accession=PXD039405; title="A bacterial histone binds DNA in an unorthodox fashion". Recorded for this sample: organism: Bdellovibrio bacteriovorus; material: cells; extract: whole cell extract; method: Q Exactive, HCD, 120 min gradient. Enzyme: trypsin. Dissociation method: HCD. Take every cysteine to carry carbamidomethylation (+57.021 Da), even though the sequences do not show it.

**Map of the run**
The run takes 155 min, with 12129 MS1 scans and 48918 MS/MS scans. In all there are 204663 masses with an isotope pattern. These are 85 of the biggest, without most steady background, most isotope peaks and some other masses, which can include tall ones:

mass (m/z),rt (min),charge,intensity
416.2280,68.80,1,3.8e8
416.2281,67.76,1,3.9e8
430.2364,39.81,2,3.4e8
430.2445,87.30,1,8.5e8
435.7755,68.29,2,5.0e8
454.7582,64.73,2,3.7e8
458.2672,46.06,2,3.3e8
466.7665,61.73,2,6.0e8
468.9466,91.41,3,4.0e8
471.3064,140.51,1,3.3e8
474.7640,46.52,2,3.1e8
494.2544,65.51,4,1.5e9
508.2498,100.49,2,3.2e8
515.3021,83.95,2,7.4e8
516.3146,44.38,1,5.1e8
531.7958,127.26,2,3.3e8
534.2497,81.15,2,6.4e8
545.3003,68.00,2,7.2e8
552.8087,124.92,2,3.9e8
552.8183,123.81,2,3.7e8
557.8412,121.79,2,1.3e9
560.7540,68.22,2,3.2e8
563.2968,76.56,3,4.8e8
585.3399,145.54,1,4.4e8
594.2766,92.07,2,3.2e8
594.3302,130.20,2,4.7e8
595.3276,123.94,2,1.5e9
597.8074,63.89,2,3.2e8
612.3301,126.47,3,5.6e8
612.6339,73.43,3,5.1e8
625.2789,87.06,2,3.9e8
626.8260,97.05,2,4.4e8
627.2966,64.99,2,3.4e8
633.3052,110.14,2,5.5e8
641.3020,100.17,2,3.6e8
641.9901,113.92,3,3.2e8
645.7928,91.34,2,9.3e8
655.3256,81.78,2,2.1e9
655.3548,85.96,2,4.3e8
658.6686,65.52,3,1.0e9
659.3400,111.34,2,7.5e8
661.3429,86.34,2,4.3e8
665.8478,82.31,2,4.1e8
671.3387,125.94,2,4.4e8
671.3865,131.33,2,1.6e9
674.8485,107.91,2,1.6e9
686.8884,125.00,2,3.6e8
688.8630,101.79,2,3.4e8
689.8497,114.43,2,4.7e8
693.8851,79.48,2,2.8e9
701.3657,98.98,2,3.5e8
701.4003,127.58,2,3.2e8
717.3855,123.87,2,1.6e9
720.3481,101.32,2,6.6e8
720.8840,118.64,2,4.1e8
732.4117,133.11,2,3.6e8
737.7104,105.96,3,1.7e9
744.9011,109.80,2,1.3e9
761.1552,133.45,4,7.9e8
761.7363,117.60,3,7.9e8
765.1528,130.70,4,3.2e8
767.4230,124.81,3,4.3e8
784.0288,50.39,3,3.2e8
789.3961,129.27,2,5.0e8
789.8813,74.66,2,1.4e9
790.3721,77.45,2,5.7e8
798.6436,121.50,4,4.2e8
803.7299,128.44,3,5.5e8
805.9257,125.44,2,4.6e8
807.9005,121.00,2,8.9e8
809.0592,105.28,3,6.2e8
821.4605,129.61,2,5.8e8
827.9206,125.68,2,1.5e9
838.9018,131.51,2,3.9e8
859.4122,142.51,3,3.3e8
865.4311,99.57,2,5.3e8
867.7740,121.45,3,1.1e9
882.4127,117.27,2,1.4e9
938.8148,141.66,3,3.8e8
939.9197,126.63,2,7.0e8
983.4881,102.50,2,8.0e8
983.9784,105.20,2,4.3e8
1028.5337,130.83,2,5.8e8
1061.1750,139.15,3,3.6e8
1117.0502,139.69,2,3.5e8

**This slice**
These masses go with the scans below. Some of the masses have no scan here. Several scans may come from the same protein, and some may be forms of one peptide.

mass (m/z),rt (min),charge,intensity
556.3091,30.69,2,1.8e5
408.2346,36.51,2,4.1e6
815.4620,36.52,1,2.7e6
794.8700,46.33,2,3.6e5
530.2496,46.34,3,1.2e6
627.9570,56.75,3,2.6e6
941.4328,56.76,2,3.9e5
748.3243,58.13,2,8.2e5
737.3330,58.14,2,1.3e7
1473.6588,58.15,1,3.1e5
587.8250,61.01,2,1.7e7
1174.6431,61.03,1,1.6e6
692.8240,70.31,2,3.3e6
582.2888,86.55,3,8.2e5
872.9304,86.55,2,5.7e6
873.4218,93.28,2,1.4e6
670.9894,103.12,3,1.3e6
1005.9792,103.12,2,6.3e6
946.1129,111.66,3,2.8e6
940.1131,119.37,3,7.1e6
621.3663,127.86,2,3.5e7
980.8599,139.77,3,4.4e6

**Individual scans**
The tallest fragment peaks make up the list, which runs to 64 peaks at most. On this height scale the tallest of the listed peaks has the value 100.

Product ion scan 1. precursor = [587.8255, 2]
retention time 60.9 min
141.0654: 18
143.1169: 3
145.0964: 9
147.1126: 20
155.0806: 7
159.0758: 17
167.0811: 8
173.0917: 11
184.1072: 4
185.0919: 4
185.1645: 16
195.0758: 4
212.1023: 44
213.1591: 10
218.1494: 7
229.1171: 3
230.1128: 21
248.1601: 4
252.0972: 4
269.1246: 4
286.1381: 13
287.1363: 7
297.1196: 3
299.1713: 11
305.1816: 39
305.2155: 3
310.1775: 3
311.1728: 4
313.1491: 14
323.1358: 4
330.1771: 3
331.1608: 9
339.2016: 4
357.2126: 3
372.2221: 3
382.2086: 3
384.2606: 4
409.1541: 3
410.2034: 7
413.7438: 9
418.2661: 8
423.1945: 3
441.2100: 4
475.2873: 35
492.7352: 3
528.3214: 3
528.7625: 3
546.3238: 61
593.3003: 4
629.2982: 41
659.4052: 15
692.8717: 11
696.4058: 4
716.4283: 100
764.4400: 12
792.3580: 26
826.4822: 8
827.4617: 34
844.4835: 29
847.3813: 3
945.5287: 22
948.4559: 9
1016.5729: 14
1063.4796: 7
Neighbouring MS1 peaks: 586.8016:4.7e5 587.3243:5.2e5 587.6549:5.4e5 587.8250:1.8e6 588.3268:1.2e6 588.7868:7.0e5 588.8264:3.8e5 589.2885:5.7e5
Matches:
#1 GTATQGIAGIGTK (99%)
Protein: Hypothetical abductin-like protein (Bd0834, Q6MPL5)
Peak labels: b2-H2O+ = 141.0654, internal TA-CO = 145.0964, y1+ = 147.1126, internal TA-H2O = 155.0806, b2+ = 159.0758, internal TA = 173.0917, b3-H2O+ = 212.1023, b3+ = 230.1128, y2+ = 248.1601, internal TQG-H2O = 269.1246, internal TQG = 287.1363, internal QGI = 299.1713, y3+ = 305.1816, b4-H2O+ = 313.1491, b4+ = 331.1608, y9-H2O++ = 413.7438, y4+ = 418.2661, b5-H2O+ = 441.2100, y5+ = 475.2873, y6+ = 546.3238, y7+ = 659.4052, y8+ = 716.4283, y9-H2O+ = 826.4822, y9-NH3+ = 827.4617, y9+ = 844.4835, y10+ = 945.5287, y11+ = 1016.5729

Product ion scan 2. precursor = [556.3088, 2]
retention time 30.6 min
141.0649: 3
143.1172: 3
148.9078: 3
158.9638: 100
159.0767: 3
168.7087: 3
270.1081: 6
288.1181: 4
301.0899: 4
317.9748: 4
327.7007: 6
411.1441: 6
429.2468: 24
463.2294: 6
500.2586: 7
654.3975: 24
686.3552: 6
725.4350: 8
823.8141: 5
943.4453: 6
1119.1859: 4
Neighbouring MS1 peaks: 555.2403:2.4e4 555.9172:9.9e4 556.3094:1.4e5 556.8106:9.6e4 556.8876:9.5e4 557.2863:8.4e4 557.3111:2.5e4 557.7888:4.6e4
Matches:
#1 ASEVAPKPNAK (99%)
Protein: Hypothetical abductin-like protein (Bd0834, Q6MPL5)
Peak labels: b2-H2O+ = 141.0649, b2+ = 159.0767, b3-H2O+ = 270.1081, b3+ = 288.1181, y6++ = 327.7007, y4+ = 429.2468, y6+ = 654.3975, y7+ = 725.4350

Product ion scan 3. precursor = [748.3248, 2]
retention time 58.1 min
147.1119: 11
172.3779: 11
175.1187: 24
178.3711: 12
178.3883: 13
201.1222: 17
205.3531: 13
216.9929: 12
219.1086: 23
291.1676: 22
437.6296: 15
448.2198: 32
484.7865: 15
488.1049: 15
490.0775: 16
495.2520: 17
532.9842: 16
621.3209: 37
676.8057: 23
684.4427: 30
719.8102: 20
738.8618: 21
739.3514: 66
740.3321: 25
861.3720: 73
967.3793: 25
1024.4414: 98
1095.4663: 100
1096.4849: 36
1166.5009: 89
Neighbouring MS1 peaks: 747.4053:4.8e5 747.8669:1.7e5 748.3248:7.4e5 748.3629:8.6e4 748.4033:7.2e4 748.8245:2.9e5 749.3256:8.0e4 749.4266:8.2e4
Matches:
#1 GSGQAAYGASEGFGSK + a sodium ion in place of a proton (+21.982 Da) (site open) (90%)
Protein: Hypothetical abductin-like protein (Bd0834, Q6MPL5)
Peak labels: y1+ = 147.1119, y3+ = 291.1676, y5+ = 495.2520, y15++ = 719.8102, y9+ = 861.3720, y10+ = 1024.4414, y11+ = 1095.4663, y12+ = 1166.5009

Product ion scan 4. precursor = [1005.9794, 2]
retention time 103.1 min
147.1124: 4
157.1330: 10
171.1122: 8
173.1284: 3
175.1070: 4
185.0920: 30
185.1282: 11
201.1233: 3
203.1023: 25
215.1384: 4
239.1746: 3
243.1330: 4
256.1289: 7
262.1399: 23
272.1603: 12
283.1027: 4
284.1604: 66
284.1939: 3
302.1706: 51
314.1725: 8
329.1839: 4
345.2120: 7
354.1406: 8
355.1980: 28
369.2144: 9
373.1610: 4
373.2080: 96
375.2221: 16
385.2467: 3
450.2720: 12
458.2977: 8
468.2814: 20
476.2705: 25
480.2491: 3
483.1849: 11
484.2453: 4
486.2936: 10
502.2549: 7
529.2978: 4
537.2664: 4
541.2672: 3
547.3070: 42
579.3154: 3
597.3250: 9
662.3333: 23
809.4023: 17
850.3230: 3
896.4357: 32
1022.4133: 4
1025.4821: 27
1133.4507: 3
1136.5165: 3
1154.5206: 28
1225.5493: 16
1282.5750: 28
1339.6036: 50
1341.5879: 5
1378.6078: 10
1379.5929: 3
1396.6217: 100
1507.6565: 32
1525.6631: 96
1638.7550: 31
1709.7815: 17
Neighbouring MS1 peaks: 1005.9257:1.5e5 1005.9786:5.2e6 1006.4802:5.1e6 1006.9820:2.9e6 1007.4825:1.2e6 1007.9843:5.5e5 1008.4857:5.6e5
Matches:
#1 TTVAIEGGGAEESFDATIDK (99%)
Protein: Hypothetical abductin-like protein (Bd0834, Q6MPL5)
Peak labels: y1+ = 147.1124, internal AI-CO = 157.1330, internal VA = 171.1122, internal TV-CO = 173.1284, a2+ = 175.1070, b2-H2O+ = 185.0920, internal AI = 185.1282, internal TV = 201.1233, b2+ = 203.1023, internal TI = 215.1384, internal IE = 243.1330, y2+ = 262.1399, internal TVA = 272.1603, b3-H2O+ = 284.1604, internal VAI = 284.1939, b3+ = 302.1706, internal AIE = 314.1725, a4+ = 345.2120, b4-H2O+ = 355.1980, b4+ = 373.2080, y3+ = 375.2221, internal TVAI = 385.2467, a5+ = 458.2977, b5-H2O+ = 468.2814, y4+ = 476.2705, b5+ = 486.2936, y5-H2O+ = 529.2978, y5+ = 547.3070, b6-H2O+ = 597.3250, y6+ = 662.3333, y7+ = 809.4023, y8+ = 896.4357, y9+ = 1025.4821, y10-H2O+ = 1136.5165, y10+ = 1154.5206, y11+ = 1225.5493, y12+ = 1282.5750, y13+ = 1339.6036, y14-H2O+ = 1378.6078, y14-NH3+ = 1379.5929, y14+ = 1396.6217, y15-H2O+ = 1507.6565, y15+ = 1525.6631, y16+ = 1638.7550, y17+ = 1709.7815

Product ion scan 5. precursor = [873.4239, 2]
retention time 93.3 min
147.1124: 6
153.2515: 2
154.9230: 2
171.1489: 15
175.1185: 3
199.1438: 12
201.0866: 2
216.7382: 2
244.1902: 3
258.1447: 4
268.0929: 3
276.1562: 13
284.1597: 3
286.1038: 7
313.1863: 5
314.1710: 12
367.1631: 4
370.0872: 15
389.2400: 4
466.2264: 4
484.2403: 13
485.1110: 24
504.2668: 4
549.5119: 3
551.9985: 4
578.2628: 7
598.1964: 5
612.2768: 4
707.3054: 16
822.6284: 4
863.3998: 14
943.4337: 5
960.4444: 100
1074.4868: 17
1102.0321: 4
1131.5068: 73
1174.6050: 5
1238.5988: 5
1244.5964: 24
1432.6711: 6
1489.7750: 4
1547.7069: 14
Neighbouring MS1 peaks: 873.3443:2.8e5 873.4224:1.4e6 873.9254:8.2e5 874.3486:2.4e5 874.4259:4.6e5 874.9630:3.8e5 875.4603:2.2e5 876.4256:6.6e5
Matches: unknown

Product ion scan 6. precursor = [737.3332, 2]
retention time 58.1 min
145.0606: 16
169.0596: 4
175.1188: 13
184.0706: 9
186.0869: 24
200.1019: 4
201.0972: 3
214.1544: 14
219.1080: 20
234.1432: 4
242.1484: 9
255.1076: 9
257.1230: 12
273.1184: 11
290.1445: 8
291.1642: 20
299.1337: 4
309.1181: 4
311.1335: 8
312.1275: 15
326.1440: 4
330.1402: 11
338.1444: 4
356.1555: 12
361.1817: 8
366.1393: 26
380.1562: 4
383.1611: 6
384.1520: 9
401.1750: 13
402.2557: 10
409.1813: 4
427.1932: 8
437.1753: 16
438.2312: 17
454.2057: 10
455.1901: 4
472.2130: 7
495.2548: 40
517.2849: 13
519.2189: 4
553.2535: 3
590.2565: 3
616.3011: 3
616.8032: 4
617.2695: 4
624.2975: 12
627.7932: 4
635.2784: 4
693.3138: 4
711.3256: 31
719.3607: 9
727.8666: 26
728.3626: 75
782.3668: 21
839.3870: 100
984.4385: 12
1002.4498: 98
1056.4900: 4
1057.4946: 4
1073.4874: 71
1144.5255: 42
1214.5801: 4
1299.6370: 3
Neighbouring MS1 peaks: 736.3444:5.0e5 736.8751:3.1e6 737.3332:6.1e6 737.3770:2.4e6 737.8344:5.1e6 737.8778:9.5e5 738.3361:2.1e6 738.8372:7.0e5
Relative to scan 3, this peptide measures about 21.98 Da lighter. Shared peaks include scan 3's y3+ and y5+. Moved by the same mass: scan 3's y9+ to 839.3870, y10+ to 1002.4498, y11+ to 1073.4874, y12+ to 1144.5255.
Matches:
#1 GSGQAAYGASEGFGSK (99%)
Protein: Hypothetical abductin-like protein (Bd0834, Q6MPL5)
Peak labels: b2+ = 145.0606, b3-H2O+ = 184.0706, internal GQ = 186.0869, internal QA = 200.1019, y2+ = 234.1432, internal SGQ-H2O = 255.1076, internal GQA = 257.1230, internal SGQ = 273.1184, y3+ = 291.1642, b4-H2O+ = 312.1275, b4+ = 330.1402, b5-NH3+ = 384.1520, b5+ = 401.1750, y4+ = 438.2312, b6-H2O+ = 454.2057, b6-NH3+ = 455.1901, b6+ = 472.2130, y5+ = 495.2548, b7-H2O+ = 617.2695, y6+ = 624.2975, y13-H2O++ = 627.7932, b7+ = 635.2784, y7-H2O+ = 693.3138, y7+ = 711.3256, y8+ = 782.3668, y9+ = 839.3870, y10-H2O+ = 984.4385, y10+ = 1002.4498, y11+ = 1073.4874, y12+ = 1144.5255

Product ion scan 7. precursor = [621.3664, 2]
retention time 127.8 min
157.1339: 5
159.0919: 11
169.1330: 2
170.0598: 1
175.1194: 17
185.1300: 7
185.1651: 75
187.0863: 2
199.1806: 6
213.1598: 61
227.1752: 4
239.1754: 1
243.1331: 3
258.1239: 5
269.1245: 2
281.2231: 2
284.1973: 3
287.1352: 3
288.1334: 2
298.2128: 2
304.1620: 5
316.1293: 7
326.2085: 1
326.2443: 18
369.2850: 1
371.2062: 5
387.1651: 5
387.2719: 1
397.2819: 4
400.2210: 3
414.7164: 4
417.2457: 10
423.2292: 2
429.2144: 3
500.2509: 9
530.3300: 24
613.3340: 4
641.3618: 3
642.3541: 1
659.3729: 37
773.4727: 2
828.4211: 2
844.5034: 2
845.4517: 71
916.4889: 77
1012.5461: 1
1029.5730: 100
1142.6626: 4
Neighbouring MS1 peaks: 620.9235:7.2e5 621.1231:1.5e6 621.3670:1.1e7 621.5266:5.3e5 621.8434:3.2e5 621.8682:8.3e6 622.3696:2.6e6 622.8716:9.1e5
Matches:
#1 VILAWEIIER (99%)
Protein: Hypothetical abductin-like protein (Bd0834, Q6MPL5)
Peak labels: internal LA-CO = 157.1339, Imm-W = 159.0919, y1+ = 175.1194, internal LA = 185.1300, a2+ = 185.1651, internal IL-CO = 199.1806, b2+ = 213.1598, internal IL = 227.1752, internal EI = 243.1331, internal AW = 258.1239, y2-NH3+ = 287.1352, internal WE-CO = 288.1334, internal ILA = 298.2128, y2+ = 304.1620, internal WE = 316.1293, b3+ = 326.2443, a4+ = 369.2850, internal LAW = 371.2062, internal AWE = 387.1651, b4+ = 397.2819, y3-NH3+ = 400.2210, y6-NH3++ = 414.7164, y3+ = 417.2457, y6++ = 423.2292, internal WEI = 429.2144, internal LAWE = 500.2509, y4+ = 530.3300, y5-H2O+ = 641.3618, y5+ = 659.3729, y6-NH3+ = 828.4211, y6+ = 845.4517, y7+ = 916.4889, y8-NH3+ = 1012.5461, y8+ = 1029.5730, y9+ = 1142.6626

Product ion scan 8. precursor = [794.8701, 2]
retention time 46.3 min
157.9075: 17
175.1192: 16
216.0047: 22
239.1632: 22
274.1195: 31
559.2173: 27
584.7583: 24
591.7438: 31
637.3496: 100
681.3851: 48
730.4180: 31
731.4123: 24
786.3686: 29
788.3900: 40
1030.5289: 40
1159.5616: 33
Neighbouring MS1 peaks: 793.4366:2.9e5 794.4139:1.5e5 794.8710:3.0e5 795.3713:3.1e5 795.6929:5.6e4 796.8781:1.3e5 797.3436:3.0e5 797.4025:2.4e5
Matches:
#1 DWQENKQEEVQR (90%)
Protein: Hypothetical abductin-like protein (Bd0834, Q6MPL5)
Peak labels: y1+ = 175.1192, a2+ = 274.1195, b4+ = 559.2173, y6+ = 788.3900, y8+ = 1030.5289, y9+ = 1159.5616

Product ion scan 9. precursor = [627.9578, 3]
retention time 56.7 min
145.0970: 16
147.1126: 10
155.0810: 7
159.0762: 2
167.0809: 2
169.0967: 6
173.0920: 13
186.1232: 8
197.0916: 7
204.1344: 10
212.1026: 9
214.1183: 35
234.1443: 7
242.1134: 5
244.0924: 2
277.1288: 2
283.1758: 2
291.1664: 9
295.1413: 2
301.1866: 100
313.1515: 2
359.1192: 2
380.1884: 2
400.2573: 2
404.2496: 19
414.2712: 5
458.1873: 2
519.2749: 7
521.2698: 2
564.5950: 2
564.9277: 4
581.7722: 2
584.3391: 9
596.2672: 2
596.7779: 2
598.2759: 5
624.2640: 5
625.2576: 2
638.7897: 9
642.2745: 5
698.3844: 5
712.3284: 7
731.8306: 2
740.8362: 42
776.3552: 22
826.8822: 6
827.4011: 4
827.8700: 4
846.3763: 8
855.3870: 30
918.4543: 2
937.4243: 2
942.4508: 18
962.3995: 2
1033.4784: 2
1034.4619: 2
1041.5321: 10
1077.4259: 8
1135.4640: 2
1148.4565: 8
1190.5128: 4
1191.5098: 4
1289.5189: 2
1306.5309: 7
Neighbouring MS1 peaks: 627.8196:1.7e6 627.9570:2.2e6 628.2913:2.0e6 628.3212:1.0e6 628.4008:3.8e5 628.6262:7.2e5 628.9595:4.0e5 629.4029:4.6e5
Matches:
#1 ATGTAGFNEDRAGDDLGSK (99%)
Protein: Hypothetical abductin-like protein (Bd0834, Q6MPL5)
Peak labels: a2+ = 145.0970, y1+ = 147.1126, b2-H2O+ = 155.0810, internal TG = 159.0762, b2+ = 173.0920, b3-H2O+ = 212.1026, y2+ = 234.1443, internal NE = 244.0924, y3+ = 291.1664, b4-H2O+ = 313.1515, internal NED = 359.1192, y4+ = 404.2496, y5+ = 519.2749, y11++ = 581.7722, b12++ = 596.2672, y12++ = 638.7897, y13++ = 712.3284, y14-H2O++ = 731.8306, y14++ = 740.8362, y15++ = 776.3552, y16++ = 826.8822, y17-H2O++ = 846.3763, y17++ = 855.3870, y9+ = 918.4543, y10+ = 1033.4784
Apparently also in the isolation window: VNVDENPSVPGK (2+, m/z 627.82): y2+ = 204.1344, b2+ = 214.1183, y3+ = 301.1866, y4+ = 400.2573, y6+ = 584.3391, y7+ = 698.3844, y9+ = 942.4508

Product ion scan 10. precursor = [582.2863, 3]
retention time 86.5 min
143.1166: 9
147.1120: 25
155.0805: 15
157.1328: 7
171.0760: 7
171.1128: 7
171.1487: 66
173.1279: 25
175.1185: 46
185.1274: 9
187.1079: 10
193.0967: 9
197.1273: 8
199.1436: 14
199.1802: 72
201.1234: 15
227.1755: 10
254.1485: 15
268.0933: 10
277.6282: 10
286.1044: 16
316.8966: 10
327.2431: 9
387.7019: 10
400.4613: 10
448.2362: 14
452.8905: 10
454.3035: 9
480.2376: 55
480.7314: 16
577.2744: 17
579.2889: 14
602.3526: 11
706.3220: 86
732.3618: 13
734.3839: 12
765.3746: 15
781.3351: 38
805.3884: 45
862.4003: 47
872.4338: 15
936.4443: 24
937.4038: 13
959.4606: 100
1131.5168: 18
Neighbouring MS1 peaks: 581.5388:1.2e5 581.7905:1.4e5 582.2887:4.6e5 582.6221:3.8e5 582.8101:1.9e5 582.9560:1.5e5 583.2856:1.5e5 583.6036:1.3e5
Matches:
#1 VVDSTLGNPGVEECIR (90%)
Protein: Hypothetical abductin-like protein (Bd0834, Q6MPL5)
Peak labels: internal LG-CO = 143.1166, internal PG = 155.0805, internal LG = 171.1128, a2+ = 171.1487, y1+ = 175.1185, b2+ = 199.1436, internal PGV = 254.1485, y3+ = 448.2362, y8++ = 480.2376, y4+ = 577.2744, y5+ = 706.3220, y6+ = 805.3884, y7+ = 862.4003, y8+ = 959.4606

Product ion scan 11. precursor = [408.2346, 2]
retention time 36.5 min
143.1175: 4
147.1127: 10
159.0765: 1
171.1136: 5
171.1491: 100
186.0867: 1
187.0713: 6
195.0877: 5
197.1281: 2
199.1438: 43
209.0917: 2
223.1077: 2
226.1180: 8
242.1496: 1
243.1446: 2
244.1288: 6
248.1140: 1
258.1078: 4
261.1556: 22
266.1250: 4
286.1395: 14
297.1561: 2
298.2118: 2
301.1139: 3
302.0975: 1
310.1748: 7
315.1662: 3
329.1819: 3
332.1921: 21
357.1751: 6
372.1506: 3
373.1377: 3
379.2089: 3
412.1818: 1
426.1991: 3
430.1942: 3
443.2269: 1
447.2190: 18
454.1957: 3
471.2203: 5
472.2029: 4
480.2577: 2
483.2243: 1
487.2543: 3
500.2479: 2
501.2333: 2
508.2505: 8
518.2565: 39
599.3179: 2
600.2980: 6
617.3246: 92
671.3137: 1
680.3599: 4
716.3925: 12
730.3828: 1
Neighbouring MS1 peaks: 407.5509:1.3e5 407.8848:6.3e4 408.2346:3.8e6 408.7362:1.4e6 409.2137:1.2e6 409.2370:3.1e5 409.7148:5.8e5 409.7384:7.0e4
Matches:
#1 VVVADANK (99%)
Protein: Hypothetical abductin-like protein (Bd0834, Q6MPL5)
Peak labels: internal VA-CO = 143.1175, y1+ = 147.1127, internal AD-CO = 159.0765, internal VA = 171.1136, a2+ = 171.1491, internal AN = 186.0867, internal AD = 187.0713, b2+ = 199.1438, y2-H2O+ = 243.1446, y2-NH3+ = 244.1288, internal ADA = 258.1078, y2+ = 261.1556, internal VAD = 286.1395, b3+ = 298.2118, internal DAN = 301.1139, y3-NH3+ = 315.1662, y3+ = 332.1921, internal VADA = 357.1751, internal ADAN = 372.1506, y4-NH3+ = 430.1942, y4+ = 447.2190, y5-H2O+ = 500.2479, y5-NH3+ = 501.2333, y5+ = 518.2565, y6-H2O+ = 599.3179, y6-NH3+ = 600.2980, y6+ = 617.3246, y7+ = 716.3925

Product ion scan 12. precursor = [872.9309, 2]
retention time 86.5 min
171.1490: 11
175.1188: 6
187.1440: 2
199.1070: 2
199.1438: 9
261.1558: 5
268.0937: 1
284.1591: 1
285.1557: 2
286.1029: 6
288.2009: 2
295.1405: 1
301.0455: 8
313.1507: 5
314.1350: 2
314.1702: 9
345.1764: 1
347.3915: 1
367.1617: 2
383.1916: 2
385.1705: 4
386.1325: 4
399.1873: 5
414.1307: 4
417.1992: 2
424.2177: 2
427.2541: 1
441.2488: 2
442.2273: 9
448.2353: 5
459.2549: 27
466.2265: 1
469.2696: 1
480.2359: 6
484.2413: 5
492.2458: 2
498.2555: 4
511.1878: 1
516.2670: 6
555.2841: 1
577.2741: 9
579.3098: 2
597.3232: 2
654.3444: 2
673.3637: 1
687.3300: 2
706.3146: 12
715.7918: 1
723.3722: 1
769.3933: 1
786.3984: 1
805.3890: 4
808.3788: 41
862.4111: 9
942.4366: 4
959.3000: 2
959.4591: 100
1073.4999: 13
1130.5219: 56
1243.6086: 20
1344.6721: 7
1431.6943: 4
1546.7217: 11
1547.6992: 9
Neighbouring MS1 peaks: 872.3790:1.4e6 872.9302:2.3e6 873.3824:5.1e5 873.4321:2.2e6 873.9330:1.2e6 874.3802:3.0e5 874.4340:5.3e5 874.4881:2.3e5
The same neutral mass as scan 10, in a different charge state and at about the same time. Shared peaks include scan 10's y1+, y3+, y4+, y5+, y6+, y7+, y8+ and y8++.
Matches:
#1 VVDSTLGNPGVEECIR (99%)
Protein: Hypothetical abductin-like protein (Bd0834, Q6MPL5)
Peak labels: a2+ = 171.1490, y1+ = 175.1188, b2+ = 199.1438, internal LGN = 285.1557, y2+ = 288.2009, b3+ = 314.1702, b4-H2O+ = 383.1916, internal DSTL = 417.1992, y3+ = 448.2353, y8++ = 480.2359, b5-H2O+ = 484.2413, y4+ = 577.2741, b6-H2O+ = 597.3232, b7-H2O+ = 654.3444, y5+ = 706.3146, b8+ = 786.3984, y6+ = 805.3890, y7+ = 862.4111, y8-NH3+ = 942.4366, y8+ = 959.4591, y9+ = 1073.4999, y10+ = 1130.5219, y11+ = 1243.6086, y12+ = 1344.6721, y13+ = 1431.6943, y14+ = 1546.7217

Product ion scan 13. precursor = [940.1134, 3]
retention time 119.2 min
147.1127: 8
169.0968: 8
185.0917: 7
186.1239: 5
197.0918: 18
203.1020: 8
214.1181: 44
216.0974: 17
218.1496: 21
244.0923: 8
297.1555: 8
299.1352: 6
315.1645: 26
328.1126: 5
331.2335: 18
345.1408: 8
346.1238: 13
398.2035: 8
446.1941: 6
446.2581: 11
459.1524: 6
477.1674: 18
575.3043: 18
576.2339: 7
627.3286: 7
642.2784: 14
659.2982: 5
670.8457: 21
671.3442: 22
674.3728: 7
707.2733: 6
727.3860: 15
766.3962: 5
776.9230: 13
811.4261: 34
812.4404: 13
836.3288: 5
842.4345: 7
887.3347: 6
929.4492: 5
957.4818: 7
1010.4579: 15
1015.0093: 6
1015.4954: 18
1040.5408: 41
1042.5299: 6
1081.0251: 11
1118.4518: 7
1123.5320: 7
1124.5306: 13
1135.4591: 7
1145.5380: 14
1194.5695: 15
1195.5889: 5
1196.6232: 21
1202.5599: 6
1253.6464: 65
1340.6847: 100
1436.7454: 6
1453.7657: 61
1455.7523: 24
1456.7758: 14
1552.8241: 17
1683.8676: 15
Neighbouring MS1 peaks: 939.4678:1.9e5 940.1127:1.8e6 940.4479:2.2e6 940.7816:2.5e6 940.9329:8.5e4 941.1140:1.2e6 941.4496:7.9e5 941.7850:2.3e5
Matches:
#1 VNTTNEMDTEMVISGGVTQHVEDLAK (99%)
Protein: Hypothetical abductin-like protein (Bd0834, Q6MPL5)
Peak labels: y1+ = 147.1127, internal TT-H2O = 185.0917, a2+ = 186.1239, b2-NH3+ = 197.0918, internal TT = 203.1020, b2+ = 214.1181, internal NT = 216.0974, y2+ = 218.1496, internal NE = 244.0923, b3-H2O+ = 297.1555, b3+ = 315.1645, internal DTE-H2O = 328.1126, y3+ = 331.2335, internal TNE = 345.1408, internal DTE = 346.1238, b4-H2O+ = 398.2035, y4+ = 446.2581, internal EMDT = 477.1674, y5+ = 575.3043, y12++ = 627.3286, b6-NH3+ = 642.2784, b6+ = 659.2982, y13++ = 670.8457, y13++ M+1 = 671.3442, y6+ = 674.3728, y14++ = 727.3860, y15++ = 776.9230, y7+ = 811.4261, y16++ = 842.4345, y18++ = 957.4818, y19++ = 1015.0093, y9+ = 1040.5408, b10+ = 1135.4591, y11+ = 1196.6232, y12+ = 1253.6464, y13+ = 1340.6847, y14-NH3+ = 1436.7454, y14+ = 1453.7657, y15+ = 1552.8241, y16+ = 1683.8676

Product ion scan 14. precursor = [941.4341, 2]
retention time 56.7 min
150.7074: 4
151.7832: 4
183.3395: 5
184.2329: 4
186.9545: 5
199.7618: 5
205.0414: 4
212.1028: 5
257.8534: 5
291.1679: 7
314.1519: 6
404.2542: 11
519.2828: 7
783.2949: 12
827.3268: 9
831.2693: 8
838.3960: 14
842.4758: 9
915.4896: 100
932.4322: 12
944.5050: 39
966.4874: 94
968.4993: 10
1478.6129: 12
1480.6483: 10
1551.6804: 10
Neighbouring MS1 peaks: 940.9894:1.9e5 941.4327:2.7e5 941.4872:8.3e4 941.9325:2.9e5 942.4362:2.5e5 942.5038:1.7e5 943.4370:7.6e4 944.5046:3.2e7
Same neutral mass as scan 9, in a different charge state and at about the same time. Shared peaks include scan 9's y3+, y4+ and y5+.
Matches:
#1 ATGTAGFNEDRAGDDLGSK (90%)
Protein: Hypothetical abductin-like protein (Bd0834, Q6MPL5)
Peak labels: b3-H2O+ = 212.1028, y3+ = 291.1679, y4+ = 404.2542, y5+ = 519.2828, precursor-H2O++ = 932.4322, b15+ = 1478.6129, y14+ = 1480.6483, y15+ = 1551.6804

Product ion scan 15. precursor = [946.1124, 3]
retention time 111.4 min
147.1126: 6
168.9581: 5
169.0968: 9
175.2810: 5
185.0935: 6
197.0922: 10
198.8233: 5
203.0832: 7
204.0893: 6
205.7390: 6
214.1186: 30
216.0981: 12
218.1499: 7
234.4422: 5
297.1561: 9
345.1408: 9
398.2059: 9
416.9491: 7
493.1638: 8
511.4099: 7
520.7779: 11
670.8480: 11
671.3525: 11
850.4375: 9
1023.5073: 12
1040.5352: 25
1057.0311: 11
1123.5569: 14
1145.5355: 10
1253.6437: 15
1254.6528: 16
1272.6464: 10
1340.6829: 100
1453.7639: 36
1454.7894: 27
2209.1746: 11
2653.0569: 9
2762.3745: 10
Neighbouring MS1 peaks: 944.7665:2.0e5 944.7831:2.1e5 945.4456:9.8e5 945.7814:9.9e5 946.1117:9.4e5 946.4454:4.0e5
Matches:
#1 VNTTNEMDTEM[+15.9949]VISGGVTQHVEDLAK isolated at M+2 (70%)
#2 VNTTNEM[+15.9949]DTEMVISGGVTQHVEDLAK isolated at M+2 (15%)
Protein: Hypothetical abductin-like protein (Bd0834, Q6MPL5)
Peak labels (top candidate): y1+ = 147.1126, b2-NH3+ = 197.0922, b2+ = 214.1186, internal NT = 216.0981, y2+ = 218.1499, b3-H2O+ = 297.1561, internal TNE = 345.1408, b4-H2O+ = 398.2059, y9++ = 520.7779, y13++ = 670.8480, y13++ M+1 = 671.3525, y16++ = 850.4375, y9-NH3+ = 1023.5073, y9+ = 1040.5352, y12+ = 1253.6437, y12+ M+1 = 1254.6528, y13+ = 1340.6829, y14+ = 1453.7639

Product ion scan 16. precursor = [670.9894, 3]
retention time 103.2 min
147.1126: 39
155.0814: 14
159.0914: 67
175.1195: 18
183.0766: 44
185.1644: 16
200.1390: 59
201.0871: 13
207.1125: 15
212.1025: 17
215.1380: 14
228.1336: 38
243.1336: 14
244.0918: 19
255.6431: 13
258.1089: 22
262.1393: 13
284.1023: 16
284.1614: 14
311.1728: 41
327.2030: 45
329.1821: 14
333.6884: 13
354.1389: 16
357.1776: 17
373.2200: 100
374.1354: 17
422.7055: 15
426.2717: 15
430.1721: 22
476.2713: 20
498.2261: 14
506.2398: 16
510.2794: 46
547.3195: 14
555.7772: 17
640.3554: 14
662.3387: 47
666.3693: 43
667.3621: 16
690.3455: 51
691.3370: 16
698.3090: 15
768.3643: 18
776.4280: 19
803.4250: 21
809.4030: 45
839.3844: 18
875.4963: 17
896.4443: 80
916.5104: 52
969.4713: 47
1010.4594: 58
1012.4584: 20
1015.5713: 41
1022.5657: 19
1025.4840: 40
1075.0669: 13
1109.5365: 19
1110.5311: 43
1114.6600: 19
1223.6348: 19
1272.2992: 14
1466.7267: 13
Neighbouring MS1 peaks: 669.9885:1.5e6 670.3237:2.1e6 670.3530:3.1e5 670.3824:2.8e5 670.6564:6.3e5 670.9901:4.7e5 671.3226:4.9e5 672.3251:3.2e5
Same neutral mass as scan 4, in a different charge state and at about the same time. The peaks in common include that scan's y1+, y2+, y4+, y5+, y6+, y7+, y8+ and y9+.
Matches:
#1 TTVAIEGGGAEESFDATIDK (90%)
Protein: Hypothetical abductin-like protein (Bd0834, Q6MPL5)
Peak labels: y1+ = 147.1126, y2+ = 262.1393, b3-H2O+ = 284.1614, y4+ = 476.2713, y5+ = 547.3195, y6+ = 662.3387, y7+ = 809.4030, y8+ = 896.4443, y9+ = 1025.4840

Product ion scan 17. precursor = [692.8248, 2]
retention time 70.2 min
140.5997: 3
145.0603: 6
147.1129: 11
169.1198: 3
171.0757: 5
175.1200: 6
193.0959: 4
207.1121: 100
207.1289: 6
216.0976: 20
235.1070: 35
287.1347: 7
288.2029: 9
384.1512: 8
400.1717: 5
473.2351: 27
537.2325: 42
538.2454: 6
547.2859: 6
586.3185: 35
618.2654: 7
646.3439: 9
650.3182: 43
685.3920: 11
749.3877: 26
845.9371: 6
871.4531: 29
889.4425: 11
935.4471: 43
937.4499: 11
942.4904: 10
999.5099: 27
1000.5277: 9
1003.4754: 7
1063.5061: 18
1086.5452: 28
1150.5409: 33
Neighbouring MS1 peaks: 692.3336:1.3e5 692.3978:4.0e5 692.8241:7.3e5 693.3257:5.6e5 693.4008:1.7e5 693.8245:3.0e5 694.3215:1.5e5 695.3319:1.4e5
Matches:
#1 AYSGAGEVLGM[+15.9949]ADK (99%)
Protein: Hypothetical abductin-like protein (Bd0834, Q6MPL5)
Peak labels: internal SG = 145.0603, y1+ = 147.1129, a2+ = 207.1121, internal SGA = 216.0976, b2+ = 235.1070, y5-CH4SO+ = 473.2351, y5+ = 537.2325, y6-CH4SO+ = 586.3185, y6+ = 650.3182, y7-CH4SO+ = 685.3920, y7+ = 749.3877, y9-CH4SO+ = 871.4531, y9+ = 935.4471, y10-CH4SO+ = 942.4904, y11-CH4SO+ = 999.5099, y11+ = 1063.5061, y12-CH4SO+ = 1086.5452, y12+ = 1150.5409

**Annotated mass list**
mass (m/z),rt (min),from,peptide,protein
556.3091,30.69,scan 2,ASEVAPKPNAK,Hypothetical abductin-like protein (Q6MPL5)
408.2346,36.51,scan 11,VVVADANK,Hypothetical abductin-like protein (Q6MPL5)
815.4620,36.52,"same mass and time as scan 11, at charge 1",VVVADANK,Hypothetical abductin-like protein (Q6MPL5)
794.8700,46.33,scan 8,DWQENKQEEVQR,Hypothetical abductin-like protein (Q6MPL5)
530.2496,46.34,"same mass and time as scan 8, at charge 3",DWQENKQEEVQR,Hypothetical abductin-like protein (Q6MPL5)
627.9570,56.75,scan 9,ATGTAGFNEDRAGDDLGSK,Hypothetical abductin-like protein (Q6MPL5)
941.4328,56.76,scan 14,ATGTAGFNEDRAGDDLGSK,Hypothetical abductin-like protein (Q6MPL5)
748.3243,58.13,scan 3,"GSGQAAYGASEGFGSK, carrying a sodium ion in place of a proton (+21.982 Da) at an undetermined site",Hypothetical abductin-like protein (Q6MPL5)
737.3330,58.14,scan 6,GSGQAAYGASEGFGSK,Hypothetical abductin-like protein (Q6MPL5)
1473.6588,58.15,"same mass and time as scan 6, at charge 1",GSGQAAYGASEGFGSK,Hypothetical abductin-like protein (Q6MPL5)
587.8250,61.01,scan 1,GTATQGIAGIGTK,Hypothetical abductin-like protein (Q6MPL5)
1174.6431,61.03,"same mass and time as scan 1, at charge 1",GTATQGIAGIGTK,Hypothetical abductin-like protein (Q6MPL5)
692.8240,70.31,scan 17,AYSGAGEVLGM[+15.9949]ADK,Hypothetical abductin-like protein (Q6MPL5)
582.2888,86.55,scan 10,VVDSTLGNPGVEECIR,Hypothetical abductin-like protein (Q6MPL5)
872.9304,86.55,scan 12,VVDSTLGNPGVEECIR,Hypothetical abductin-like protein (Q6MPL5)
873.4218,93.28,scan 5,unlabelled,-
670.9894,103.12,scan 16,TTVAIEGGGAEESFDATIDK,Hypothetical abductin-like protein (Q6MPL5)
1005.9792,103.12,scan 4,TTVAIEGGGAEESFDATIDK,Hypothetical abductin-like protein (Q6MPL5)
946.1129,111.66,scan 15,VNTTNEMDTEM[+15.9949]VISGGVTQHVEDLAK isolated at M+2 (site uncertain),Hypothetical abductin-like protein (Q6MPL5)
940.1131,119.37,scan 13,VNTTNEMDTEMVISGGVTQHVEDLAK,Hypothetical abductin-like protein (Q6MPL5)
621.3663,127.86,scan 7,VILAWEIIER,Hypothetical abductin-like protein (Q6MPL5)
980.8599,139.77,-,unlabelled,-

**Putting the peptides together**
- Scans 1, 2, 3, 4, 6, 7, 8, 9, 10, 11, 12, 13, 14, 15, 16 and 17: 11 peptides of Hypothetical abductin-like protein (Bd0834, Q6MPL5). These scans cover residues 269-294, 373-384, 427-434, 455-465, 518-550, 560-572, 575-610, 645-654 and 662-677 of its 707 residues.